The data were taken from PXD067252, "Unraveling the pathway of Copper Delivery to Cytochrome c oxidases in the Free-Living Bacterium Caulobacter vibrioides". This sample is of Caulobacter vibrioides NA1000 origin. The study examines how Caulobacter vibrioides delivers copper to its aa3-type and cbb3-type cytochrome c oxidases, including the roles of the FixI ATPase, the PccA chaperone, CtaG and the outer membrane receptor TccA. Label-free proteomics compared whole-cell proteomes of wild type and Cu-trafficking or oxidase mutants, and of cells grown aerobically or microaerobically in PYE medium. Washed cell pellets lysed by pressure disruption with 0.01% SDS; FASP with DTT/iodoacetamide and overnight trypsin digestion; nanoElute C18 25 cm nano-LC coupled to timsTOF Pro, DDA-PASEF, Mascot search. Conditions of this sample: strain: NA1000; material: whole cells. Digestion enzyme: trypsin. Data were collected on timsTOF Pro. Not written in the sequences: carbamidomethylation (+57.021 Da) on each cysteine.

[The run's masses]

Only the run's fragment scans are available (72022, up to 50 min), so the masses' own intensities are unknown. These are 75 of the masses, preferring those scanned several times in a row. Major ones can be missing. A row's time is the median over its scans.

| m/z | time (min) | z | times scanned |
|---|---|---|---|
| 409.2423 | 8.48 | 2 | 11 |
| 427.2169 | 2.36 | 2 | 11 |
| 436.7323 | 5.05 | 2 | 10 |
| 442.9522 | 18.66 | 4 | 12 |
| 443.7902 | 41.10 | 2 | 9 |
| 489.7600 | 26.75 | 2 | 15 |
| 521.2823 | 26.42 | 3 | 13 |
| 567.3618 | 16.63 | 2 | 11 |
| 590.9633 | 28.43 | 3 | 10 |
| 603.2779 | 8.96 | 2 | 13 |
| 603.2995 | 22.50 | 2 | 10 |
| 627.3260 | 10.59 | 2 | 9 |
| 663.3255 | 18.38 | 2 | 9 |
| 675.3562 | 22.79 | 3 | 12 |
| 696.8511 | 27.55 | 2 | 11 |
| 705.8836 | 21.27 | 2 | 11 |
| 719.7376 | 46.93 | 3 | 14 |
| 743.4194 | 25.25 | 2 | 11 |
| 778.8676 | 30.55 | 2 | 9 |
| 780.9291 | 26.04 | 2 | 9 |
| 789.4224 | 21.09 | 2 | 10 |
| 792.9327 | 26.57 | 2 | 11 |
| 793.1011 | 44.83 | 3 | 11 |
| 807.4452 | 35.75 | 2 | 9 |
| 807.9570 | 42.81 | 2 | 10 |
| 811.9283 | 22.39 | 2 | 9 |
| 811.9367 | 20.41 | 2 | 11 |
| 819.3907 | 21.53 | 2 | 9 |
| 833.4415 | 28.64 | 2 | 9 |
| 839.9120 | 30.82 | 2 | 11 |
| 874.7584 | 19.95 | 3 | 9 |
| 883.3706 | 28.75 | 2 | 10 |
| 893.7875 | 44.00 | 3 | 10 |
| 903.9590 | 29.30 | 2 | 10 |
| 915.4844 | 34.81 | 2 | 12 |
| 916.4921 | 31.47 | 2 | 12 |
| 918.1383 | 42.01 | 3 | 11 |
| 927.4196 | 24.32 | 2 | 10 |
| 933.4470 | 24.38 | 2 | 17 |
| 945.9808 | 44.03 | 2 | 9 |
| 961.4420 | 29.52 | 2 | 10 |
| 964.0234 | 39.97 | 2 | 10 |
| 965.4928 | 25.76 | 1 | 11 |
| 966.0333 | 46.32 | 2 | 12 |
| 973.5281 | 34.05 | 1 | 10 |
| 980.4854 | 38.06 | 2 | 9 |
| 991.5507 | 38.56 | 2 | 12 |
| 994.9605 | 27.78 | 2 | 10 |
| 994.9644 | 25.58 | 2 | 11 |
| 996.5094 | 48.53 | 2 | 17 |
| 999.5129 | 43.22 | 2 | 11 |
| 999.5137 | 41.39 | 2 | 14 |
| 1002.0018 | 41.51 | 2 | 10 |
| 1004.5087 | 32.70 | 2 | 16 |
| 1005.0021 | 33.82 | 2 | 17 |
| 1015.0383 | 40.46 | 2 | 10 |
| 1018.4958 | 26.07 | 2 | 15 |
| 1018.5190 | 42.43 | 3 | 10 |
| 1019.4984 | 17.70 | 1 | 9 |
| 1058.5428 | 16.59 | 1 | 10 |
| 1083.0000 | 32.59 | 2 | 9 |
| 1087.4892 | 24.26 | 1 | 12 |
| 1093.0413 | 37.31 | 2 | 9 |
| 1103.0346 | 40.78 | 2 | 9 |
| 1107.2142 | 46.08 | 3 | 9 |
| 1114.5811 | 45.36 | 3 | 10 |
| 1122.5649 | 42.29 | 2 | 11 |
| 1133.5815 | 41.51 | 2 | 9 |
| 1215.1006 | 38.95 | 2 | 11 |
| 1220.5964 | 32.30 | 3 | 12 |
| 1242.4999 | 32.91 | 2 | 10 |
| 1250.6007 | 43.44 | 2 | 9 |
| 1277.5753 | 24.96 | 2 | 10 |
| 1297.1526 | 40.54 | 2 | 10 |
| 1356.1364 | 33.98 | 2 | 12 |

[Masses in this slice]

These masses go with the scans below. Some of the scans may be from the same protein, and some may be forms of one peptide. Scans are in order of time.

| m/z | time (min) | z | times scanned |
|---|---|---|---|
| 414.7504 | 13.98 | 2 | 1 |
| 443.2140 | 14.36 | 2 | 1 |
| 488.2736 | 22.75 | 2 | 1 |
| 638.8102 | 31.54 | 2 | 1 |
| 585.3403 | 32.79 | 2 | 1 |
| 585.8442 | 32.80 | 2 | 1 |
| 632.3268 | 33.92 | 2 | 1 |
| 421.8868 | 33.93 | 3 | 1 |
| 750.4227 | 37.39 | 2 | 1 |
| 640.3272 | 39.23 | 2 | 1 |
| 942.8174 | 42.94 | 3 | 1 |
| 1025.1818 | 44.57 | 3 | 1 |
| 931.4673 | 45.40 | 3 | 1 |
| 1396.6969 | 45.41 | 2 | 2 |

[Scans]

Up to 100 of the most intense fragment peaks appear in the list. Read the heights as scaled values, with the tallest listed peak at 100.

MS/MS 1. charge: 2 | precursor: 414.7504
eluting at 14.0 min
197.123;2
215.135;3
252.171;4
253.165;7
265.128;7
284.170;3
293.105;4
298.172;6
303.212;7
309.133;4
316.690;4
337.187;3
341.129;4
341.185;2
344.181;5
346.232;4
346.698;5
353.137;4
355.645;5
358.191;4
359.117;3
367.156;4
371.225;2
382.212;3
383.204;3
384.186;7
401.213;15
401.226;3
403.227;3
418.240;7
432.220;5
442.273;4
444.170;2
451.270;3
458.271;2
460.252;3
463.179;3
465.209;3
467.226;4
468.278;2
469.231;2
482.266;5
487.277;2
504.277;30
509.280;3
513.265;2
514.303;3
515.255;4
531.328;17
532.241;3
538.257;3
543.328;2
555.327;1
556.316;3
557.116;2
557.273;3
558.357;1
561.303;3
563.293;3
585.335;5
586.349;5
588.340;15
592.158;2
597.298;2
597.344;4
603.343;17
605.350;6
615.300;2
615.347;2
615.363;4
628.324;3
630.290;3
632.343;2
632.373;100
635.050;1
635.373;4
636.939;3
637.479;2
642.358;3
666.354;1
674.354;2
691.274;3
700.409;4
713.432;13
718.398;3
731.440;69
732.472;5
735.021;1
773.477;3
Peak labels:
y2	303.212
y3	418.240
y4	531.328
y5	632.373
y5++	316.690
y6	731.440
b3	298.172
y3-NH3	401.213
y4-NH3	514.303
y5-NH3	615.347
y6-H2O	713.432
Possible identities:
#1 PVTLDRK [98%]
From: histidine kinase (CCNA_02967, A0A0H3CBZ2)

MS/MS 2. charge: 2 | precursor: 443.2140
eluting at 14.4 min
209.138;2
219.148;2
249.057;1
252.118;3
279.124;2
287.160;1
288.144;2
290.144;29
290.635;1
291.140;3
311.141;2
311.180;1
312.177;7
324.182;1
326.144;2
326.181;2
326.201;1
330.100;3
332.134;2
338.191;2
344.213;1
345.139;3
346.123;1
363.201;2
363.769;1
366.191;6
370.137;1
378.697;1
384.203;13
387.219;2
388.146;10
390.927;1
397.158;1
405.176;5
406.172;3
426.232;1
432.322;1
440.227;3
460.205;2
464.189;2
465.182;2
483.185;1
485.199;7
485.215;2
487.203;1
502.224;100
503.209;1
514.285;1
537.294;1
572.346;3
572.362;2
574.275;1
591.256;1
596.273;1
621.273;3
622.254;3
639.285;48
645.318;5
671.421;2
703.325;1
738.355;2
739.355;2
Peak labels:
y2	290.144
y3	405.176
y4	502.224
y5	639.285
y6	738.355
b3	384.203
b5	596.273
y3-NH3	388.146
y4-NH3	485.199
y5-H2O	621.273
y5-NH3	622.254
y5-H2O++	311.141
b3-H2O	366.191
a2	219.148
Possible identities:
#1 FVHPDDR [99%]
From: histidine kinase (CCNA_02967, A0A0H3CBZ2)

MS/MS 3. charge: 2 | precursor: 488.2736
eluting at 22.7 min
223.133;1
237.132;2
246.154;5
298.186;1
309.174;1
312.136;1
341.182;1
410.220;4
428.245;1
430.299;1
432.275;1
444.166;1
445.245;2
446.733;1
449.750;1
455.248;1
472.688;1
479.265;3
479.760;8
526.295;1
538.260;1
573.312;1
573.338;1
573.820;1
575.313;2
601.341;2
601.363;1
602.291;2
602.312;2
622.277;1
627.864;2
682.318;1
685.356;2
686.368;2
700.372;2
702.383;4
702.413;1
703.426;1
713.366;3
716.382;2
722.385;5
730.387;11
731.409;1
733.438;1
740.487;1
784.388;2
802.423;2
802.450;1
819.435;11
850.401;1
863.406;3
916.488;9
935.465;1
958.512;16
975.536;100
Peak labels:
y2	246.154
y5	575.313
y6	722.385
y7	819.435
y7++	410.220
b5	601.341
b6	730.387
b2-NH3	237.132
b6-NH3	713.366
b7-NH3	784.388
precursor-H2O++	479.265
precursor-NH3++	479.760
precursor	975.536
int. PFSL	445.245
Possible identities:
#1 RPFSLEAR [99%]
From: histidine kinase (CCNA_02967, A0A0H3CBZ2)

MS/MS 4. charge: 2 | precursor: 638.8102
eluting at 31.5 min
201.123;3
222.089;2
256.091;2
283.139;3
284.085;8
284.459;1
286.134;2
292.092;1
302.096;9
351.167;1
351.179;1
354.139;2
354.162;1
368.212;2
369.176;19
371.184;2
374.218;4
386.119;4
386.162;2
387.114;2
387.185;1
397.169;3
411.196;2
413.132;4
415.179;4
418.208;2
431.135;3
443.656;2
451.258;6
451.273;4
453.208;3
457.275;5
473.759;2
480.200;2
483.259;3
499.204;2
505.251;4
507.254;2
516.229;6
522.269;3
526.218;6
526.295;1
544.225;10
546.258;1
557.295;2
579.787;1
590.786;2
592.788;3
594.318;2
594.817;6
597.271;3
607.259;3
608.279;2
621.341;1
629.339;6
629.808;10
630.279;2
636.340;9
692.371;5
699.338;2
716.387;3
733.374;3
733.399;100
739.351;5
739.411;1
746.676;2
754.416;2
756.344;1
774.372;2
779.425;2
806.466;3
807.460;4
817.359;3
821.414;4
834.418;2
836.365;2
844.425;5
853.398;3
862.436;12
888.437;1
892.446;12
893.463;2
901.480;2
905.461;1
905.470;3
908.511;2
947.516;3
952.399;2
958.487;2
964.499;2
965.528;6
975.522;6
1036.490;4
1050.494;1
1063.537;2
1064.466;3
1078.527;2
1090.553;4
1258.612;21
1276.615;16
Peak labels:
y3	451.273
y5	636.340
y6	733.399
y7	862.436
y8	975.522
y9	1090.553
b3	302.096
b4	415.179
b5	544.225
y6-NH3	716.387
y7-H2O	844.425
y8-NH3	958.487
b3-H2O	284.085
b4-H2O	397.169
b5-H2O	526.218
a4	387.185
a5	516.229
precursor-H2O++	629.808
precursor	1276.615
int. PGQ	283.139
Possible identities:
#1 EGDLEPGQYLR [99%]
From: histidine kinase (CCNA_02967, A0A0H3CBZ2)
Probably co-isolated: AGADAAEAVFAER, charge 2, m/z 639.31; its peaks: y4 522.269, y6 692.371, y7 821.414, y8 892.446

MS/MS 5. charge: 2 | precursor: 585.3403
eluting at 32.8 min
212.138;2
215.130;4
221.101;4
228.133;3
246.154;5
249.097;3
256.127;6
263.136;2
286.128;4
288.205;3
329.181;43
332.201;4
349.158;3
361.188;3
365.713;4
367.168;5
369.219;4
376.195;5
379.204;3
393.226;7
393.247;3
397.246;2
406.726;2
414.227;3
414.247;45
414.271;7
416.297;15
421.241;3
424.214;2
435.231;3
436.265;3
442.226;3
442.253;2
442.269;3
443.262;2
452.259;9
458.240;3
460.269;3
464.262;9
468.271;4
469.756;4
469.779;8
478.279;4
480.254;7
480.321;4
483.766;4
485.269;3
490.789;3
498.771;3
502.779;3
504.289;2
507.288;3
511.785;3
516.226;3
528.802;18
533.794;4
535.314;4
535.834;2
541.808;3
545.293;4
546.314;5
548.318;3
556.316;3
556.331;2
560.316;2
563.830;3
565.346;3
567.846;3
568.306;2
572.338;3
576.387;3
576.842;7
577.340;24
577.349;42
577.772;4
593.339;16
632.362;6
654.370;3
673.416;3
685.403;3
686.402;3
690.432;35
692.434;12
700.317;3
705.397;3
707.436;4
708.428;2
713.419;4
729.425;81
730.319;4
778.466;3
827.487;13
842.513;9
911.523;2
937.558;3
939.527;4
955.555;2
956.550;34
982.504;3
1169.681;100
Peak labels:
y2	246.154
y3	393.226
y4	464.262
y5	577.349
y6	690.432
y7	827.487
y7++	414.247
y8	955.555
y8++	478.279
y9++	528.802
b4	480.254
b5	593.339
y3-NH3	376.195
y5-NH3	560.316
y6-NH3	673.416
y8-NH3++	469.756
a4	452.259
a5	565.346
precursor	1169.681
Possible identities:
#1 LTQHLLAFAR [99%]
From: histidine kinase (CCNA_02967, A0A0H3CBZ2)

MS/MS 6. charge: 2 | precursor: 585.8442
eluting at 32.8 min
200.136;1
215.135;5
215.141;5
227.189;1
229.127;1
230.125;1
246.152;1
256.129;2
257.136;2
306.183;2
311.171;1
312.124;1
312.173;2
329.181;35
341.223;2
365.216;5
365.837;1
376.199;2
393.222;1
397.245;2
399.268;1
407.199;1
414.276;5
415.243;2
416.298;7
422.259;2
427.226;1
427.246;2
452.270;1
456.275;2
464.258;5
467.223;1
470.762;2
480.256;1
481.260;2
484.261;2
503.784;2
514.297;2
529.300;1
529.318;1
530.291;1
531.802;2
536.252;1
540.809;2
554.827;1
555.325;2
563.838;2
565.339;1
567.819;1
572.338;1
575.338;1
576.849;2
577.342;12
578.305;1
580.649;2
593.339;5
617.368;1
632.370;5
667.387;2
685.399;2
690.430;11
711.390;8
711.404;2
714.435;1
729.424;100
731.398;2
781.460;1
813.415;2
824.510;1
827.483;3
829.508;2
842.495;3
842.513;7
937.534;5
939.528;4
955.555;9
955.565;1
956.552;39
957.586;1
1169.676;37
Peak labels:
y2	246.152
y3	393.222
y4	464.258
y5	577.342
y6	690.430
y7	827.483
y8	955.555
b2	215.141
b4	480.256
b5	593.339
y2-NH3	229.127
y3-NH3	376.199
b5-H2O	575.338
precursor	1169.676
y8 M+1	956.552
Possible identities:
#1 LTQHLLAFAR as its M+1 isotope [90%]
From: histidine kinase (CCNA_02967, A0A0H3CBZ2)

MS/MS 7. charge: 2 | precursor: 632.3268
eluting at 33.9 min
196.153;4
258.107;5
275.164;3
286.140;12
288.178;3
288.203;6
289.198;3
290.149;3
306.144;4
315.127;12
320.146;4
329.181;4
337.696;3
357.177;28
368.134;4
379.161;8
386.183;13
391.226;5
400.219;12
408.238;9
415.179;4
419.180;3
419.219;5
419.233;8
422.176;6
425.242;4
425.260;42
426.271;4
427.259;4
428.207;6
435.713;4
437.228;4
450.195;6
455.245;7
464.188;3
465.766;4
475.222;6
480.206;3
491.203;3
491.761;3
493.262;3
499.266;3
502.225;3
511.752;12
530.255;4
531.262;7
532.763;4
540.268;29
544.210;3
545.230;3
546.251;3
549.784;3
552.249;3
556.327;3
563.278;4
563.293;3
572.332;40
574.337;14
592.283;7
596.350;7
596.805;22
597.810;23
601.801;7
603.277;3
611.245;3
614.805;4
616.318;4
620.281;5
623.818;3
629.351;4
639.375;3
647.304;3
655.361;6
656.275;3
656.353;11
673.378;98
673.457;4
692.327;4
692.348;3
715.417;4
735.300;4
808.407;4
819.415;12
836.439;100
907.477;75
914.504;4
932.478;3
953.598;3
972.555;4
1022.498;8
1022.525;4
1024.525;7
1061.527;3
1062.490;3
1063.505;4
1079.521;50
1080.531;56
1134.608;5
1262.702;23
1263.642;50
Peak labels:
y2	288.203
y3	425.260
y4	572.332
y5	673.378
y6	836.439
y7	907.477
y8	1022.498
y8++	511.752
y9	1079.521
y9++	540.268
y10++	596.805
b4	357.177
b5	428.207
b7	692.327
y3-NH3	408.238
y5-H2O	655.361
y5-NH3	656.353
y6-NH3	819.415
y9-H2O	1061.527
y9-NH3	1062.490
y9-H2O++	531.262
a4	329.181
a5	400.219
precursor-NH3++	623.818
precursor	1263.642
int. LGD	286.140
int. TFH	386.183
int. TFHL	499.266
y9 M+1	1080.531
Possible identities:
#1 ALGDAYTFHLR [99%]
From: histidine kinase (CCNA_02967, A0A0H3CBZ2)

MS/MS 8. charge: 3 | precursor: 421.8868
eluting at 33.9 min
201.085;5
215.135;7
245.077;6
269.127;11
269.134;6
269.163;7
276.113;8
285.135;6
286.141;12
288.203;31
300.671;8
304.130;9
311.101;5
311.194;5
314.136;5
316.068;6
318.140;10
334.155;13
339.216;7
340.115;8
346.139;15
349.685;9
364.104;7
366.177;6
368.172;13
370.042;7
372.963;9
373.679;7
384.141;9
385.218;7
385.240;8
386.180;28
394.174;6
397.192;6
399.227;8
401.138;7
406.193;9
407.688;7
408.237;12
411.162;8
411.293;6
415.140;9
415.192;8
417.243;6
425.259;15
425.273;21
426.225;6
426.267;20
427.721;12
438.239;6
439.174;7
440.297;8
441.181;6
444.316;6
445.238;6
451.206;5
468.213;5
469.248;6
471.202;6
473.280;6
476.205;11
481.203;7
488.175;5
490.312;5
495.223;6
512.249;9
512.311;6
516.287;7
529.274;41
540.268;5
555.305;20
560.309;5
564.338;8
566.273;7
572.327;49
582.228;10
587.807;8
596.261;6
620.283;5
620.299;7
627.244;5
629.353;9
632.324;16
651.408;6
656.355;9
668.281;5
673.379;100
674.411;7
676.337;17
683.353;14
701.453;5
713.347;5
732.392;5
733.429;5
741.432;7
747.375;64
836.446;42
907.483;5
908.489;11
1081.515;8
The same neutral mass as scan 7, at another charge and at about the same time. Recurring here: that scan's y2, y3, y4, y5, y6, y7 and y9++.
Peak labels:
y2	288.203
y3	425.259
y4	572.327
y5	673.379
y6	836.446
y7	907.483
y9++	540.268
y3-NH3	408.237
y4-NH3	555.305
y5-NH3	656.355
y7-H2O++	445.238
y10-H2O++	587.807
precursor++	632.324
int. LGD	286.141
int. TFH-H2O	368.172
int. TFH	386.180
Possible identities:
#1 ALGDAYTFHLR [99%]
From: histidine kinase (CCNA_02967, A0A0H3CBZ2)

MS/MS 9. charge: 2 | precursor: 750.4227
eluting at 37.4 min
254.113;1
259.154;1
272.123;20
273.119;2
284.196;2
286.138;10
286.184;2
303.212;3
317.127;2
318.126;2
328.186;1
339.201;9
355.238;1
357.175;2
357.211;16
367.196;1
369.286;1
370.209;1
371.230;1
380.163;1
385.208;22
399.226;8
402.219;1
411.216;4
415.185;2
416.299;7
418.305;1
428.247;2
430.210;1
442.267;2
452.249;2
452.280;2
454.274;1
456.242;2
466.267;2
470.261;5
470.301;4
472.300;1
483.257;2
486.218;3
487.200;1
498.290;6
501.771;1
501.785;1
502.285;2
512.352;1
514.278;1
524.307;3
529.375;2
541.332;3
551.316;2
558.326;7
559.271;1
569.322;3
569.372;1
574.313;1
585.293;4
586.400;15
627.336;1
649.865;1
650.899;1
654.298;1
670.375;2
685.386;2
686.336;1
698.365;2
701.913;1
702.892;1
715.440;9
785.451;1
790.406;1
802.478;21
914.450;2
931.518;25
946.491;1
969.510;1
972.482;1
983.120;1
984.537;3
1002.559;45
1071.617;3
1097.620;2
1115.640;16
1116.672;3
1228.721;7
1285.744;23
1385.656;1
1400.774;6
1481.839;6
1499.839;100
Peak labels:
y2	303.212
y3	416.299
y4	529.375
y5	586.400
y6	715.440
y7	802.478
y8	931.518
y8++	466.267
y9	1002.559
y9++	501.785
y10	1115.640
y10++	558.326
y11	1228.721
y12	1285.744
y13	1400.774
b3	272.123
b4	385.208
b5	498.290
b6	569.322
b7	698.365
b9	914.450
y2-NH3	286.184
y4-NH3	512.352
y5-NH3	569.372
y7-NH3	785.451
y9-H2O	984.537
y10-H2O	1097.620
b3-H2O	254.113
b4-H2O	367.196
b6-H2O	551.316
a4	357.211
a6	541.332
a7	670.375
precursor	1499.839
int. GLI	284.196
int. DGL	286.138
int. DGLI	399.226
Possible identities:
#1 VDGLIAESEGLLKR [99%]
From: histidine kinase (CCNA_02967, A0A0H3CBZ2)

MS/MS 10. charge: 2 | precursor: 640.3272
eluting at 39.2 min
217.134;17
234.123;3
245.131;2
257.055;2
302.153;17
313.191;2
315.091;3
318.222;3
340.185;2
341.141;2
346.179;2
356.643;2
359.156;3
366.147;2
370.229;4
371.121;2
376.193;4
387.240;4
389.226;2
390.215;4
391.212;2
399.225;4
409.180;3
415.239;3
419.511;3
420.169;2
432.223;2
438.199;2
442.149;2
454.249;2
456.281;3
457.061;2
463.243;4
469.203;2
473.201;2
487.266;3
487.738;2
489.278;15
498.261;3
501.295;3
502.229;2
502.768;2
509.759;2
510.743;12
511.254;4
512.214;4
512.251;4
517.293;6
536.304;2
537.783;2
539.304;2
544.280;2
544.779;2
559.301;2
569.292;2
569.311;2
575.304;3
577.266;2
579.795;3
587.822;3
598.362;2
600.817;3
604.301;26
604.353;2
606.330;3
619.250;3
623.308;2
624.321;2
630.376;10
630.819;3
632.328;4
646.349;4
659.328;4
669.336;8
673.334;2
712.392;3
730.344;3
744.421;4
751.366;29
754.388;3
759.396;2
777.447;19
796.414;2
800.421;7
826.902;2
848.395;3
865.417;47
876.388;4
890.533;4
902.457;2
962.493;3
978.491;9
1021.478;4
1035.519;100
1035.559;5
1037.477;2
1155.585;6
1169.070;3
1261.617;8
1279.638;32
Peak labels:
y3	390.215
y4	489.278
y5	604.301
y6	751.366
y6++	376.193
y7	865.417
y8	978.491
y9	1035.519
b2	245.131
b3	302.153
b4	415.239
y7-NH3	848.395
y9-NH3++	509.759
b5-NH3	512.251
b6-NH3	659.328
a2	217.134
a4	387.240
int. GLNF	432.223
Possible identities:
#1 MIGLNFDVTNR [99%]
From: histidine kinase (CCNA_02967, A0A0H3CBZ2)

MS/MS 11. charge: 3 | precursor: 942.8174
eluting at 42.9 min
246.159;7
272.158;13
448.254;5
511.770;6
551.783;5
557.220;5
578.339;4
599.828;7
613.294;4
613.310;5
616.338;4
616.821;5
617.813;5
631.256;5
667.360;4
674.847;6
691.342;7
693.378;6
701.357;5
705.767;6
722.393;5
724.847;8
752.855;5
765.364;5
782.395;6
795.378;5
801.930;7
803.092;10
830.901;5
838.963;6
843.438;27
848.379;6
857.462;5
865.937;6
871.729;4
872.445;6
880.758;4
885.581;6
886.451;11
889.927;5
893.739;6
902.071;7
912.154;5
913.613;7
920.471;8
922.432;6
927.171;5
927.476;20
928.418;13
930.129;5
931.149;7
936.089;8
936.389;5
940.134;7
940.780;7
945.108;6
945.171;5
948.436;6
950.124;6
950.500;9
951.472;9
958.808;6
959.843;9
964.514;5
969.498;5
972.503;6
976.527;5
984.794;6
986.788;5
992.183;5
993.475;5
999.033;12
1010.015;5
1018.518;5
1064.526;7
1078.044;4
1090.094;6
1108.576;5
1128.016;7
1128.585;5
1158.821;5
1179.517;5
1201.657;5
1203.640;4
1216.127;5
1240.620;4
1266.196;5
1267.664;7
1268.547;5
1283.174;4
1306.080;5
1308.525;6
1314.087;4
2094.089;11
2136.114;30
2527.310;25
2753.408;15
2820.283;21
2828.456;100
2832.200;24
Peak labels:
y2	246.159
y5	613.310
y8	927.476
y21	2136.114
y24	2527.310
b6	691.342
b13++	701.357
b19++	950.500
y9-H2O++	511.770
a3	272.158
Possible identities:
#1 AVEPFFTTKPPGEGTGLGLSQVYGFAR [90%]
From: histidine kinase (CCNA_02967, A0A0H3CBZ2)

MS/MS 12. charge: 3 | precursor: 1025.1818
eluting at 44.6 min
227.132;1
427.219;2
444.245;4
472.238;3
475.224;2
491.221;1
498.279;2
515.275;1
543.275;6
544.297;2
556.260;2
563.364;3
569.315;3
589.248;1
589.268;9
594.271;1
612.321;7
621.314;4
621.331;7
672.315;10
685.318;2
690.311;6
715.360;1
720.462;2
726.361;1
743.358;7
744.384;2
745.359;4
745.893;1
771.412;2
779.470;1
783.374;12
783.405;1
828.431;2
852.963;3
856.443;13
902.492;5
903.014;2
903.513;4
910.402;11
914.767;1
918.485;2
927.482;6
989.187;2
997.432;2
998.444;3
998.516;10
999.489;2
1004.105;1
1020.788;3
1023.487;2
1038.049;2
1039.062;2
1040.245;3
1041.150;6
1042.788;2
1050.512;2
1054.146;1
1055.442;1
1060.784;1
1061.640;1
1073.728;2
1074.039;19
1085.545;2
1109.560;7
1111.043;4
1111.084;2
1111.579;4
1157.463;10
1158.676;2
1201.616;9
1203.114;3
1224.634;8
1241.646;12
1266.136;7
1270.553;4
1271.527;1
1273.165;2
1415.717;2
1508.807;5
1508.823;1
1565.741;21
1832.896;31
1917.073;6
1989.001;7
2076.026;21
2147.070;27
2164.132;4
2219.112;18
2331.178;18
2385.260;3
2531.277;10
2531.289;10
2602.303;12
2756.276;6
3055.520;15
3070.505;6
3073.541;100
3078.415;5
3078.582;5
Peak labels:
y4	475.224
y6	589.268
y7	690.311
y9	910.402
y10	997.432
y11	1157.463
y12	1270.553
y13++	685.318
y15	1565.741
y15++	783.374
y18	1832.896
y19	1989.001
y20	2076.026
y21	2147.070
y21++	1074.039
y22++	1109.560
y23	2331.178
y24++	1201.616
y25	2531.277
y25++	1266.136
y26	2602.303
y28++	1415.717
b5	472.238
b6	543.275
b7	672.315
b8	743.358
b9	856.443
b10	927.482
b11	998.516
b12	1085.545
b13	1241.646
b13++	621.331
b16	1508.807
b18++	852.963
b19++	902.492
b20	1917.073
b21++	1039.062
b22	2164.132
b23++	1111.084
b13-NH3	1224.634
b13-H2O++	612.321
b16-H2O++	745.893
a5	444.245
a8	715.360
precursor	3073.541
int. PVVLC	569.315
b23++ M+1	1111.579
Possible identities:
#1 SGVDLAEALAASRPGLPVVLCSGYTGGDQGR [99%]
From: histidine kinase (CCNA_02967, A0A0H3CBZ2)

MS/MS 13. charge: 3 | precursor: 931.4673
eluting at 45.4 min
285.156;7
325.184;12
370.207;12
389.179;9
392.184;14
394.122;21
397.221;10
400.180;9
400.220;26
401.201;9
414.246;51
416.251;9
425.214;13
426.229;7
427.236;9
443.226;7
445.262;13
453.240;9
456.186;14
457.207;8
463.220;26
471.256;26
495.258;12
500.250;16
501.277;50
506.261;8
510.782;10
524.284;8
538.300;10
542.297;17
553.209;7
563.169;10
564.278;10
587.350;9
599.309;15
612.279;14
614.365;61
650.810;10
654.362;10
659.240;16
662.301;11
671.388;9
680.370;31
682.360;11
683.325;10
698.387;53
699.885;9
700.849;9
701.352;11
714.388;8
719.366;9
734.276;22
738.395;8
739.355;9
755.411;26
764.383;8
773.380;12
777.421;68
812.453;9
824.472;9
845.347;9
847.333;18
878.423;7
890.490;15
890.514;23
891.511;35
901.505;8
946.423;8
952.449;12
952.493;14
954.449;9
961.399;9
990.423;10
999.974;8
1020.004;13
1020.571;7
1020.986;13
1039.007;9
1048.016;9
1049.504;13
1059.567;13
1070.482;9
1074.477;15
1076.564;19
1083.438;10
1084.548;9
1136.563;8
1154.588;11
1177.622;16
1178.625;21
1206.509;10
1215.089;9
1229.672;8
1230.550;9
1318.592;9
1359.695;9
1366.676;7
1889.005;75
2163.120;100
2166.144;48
Peak labels:
y4	414.246
y5	501.277
y6	614.365
y7	777.421
y8	890.514
y10	1076.564
y11	1177.622
y19++	1048.016
b4	400.220
b5	471.256
b6	542.297
b7	599.309
b8	698.387
b9	755.411
y4-NH3	397.221
y10-NH3	1059.567
y19-H2O++	1039.007
b5-H2O	453.240
b6-H2O	524.284
b8-H2O	680.370
int. AGVG	285.156
int. YDL	392.184
int. DLAT	401.201
int. GPWD	456.186
int. YDLA	463.220
y11 M+1	1178.625
Possible identities:
#1 VTQAAAGVGPWDYDLATGELYLSPAAR [99%]
From: histidine kinase (CCNA_02967, A0A0H3CBZ2)

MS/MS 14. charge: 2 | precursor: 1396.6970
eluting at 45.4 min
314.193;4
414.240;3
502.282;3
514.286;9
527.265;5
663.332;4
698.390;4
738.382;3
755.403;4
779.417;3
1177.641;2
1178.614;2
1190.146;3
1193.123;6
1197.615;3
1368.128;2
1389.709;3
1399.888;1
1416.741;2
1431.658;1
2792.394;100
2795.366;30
Same neutral mass as scan 13, in a different charge state and at about the same time. Recurring here: scan 13's b8, b9, y4 and y11.
Peak labels:
y4	414.240
y11	1177.641
b8	698.390
b9	755.403
b14	1431.658
b9-NH3	738.382
precursor	2792.394
Possible identities:
#1 VTQAAAGVGPWDYDLATGELYLSPAAR [60%]
#2 other [40%]
From: histidine kinase (CCNA_02967, A0A0H3CBZ2), if the peptide is right

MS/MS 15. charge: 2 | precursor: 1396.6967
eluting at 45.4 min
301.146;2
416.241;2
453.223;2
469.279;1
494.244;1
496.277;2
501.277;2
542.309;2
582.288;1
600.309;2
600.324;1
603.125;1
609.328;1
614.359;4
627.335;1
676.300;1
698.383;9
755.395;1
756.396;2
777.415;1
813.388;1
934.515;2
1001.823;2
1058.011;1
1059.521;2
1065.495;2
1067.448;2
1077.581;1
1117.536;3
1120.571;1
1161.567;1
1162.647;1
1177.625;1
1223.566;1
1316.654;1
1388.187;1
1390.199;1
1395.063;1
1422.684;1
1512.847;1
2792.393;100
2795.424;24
The same neutral mass as scan 13, in a different charge state and at about the same time. Shared peaks include that scan's b8, b9, y5, y6, y7 and y11.
Peak labels:
y5	501.277
y6	614.359
y7	777.415
y11	1177.625
y22++	1161.567
b8	698.383
b9	755.395
y21-NH3++	1117.536
b7-NH3	582.288
precursor-NH3++	1388.187
precursor	2792.393
Possible identities:
#1 VTQAAAGVGPWDYDLATGELYLSPAAR [90%]
From: histidine kinase (CCNA_02967, A0A0H3CBZ2)

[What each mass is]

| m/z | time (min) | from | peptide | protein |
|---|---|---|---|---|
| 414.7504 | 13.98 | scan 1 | PVTLDRK | histidine kinase (A0A0H3CBZ2) |
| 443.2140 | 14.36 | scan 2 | FVHPDDR | histidine kinase (A0A0H3CBZ2) |
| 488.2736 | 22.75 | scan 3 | RPFSLEAR | histidine kinase (A0A0H3CBZ2) |
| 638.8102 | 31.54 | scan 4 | EGDLEPGQYLR | histidine kinase (A0A0H3CBZ2) |
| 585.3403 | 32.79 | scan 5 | LTQHLLAFAR | histidine kinase (A0A0H3CBZ2) |
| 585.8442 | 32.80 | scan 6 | LTQHLLAFAR as its M+1 isotope | histidine kinase (A0A0H3CBZ2) |
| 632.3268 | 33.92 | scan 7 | ALGDAYTFHLR | histidine kinase (A0A0H3CBZ2) |
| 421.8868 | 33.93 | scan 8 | ALGDAYTFHLR | histidine kinase (A0A0H3CBZ2) |
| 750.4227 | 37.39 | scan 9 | VDGLIAESEGLLKR | histidine kinase (A0A0H3CBZ2) |
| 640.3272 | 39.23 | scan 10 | MIGLNFDVTNR | histidine kinase (A0A0H3CBZ2) |
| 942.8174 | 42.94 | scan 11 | AVEPFFTTKPPGEGTGLGLSQVYGFAR | histidine kinase (A0A0H3CBZ2) |
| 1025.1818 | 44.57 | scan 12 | SGVDLAEALAASRPGLPVVLCSGYTGGDQGR | histidine kinase (A0A0H3CBZ2) |
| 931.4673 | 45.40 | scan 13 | VTQAAAGVGPWDYDLATGELYLSPAAR | histidine kinase (A0A0H3CBZ2) |
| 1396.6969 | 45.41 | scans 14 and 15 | VTQAAAGVGPWDYDLATGELYLSPAAR | histidine kinase (A0A0H3CBZ2) |

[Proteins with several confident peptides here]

- Scans 1, 2, 3, 4, 5, 6, 7, 8, 9, 10, 11, 12, 13 and 15: 11 peptides of histidine kinase (CCNA_02967, A0A0H3CBZ2). These scans cover residues 159-185, 204-210, 260-270, 351-358, 489-498, 509-533, 575-592, 610-636 and 741-771 of its 799 residues. Scan 14 may belong here too.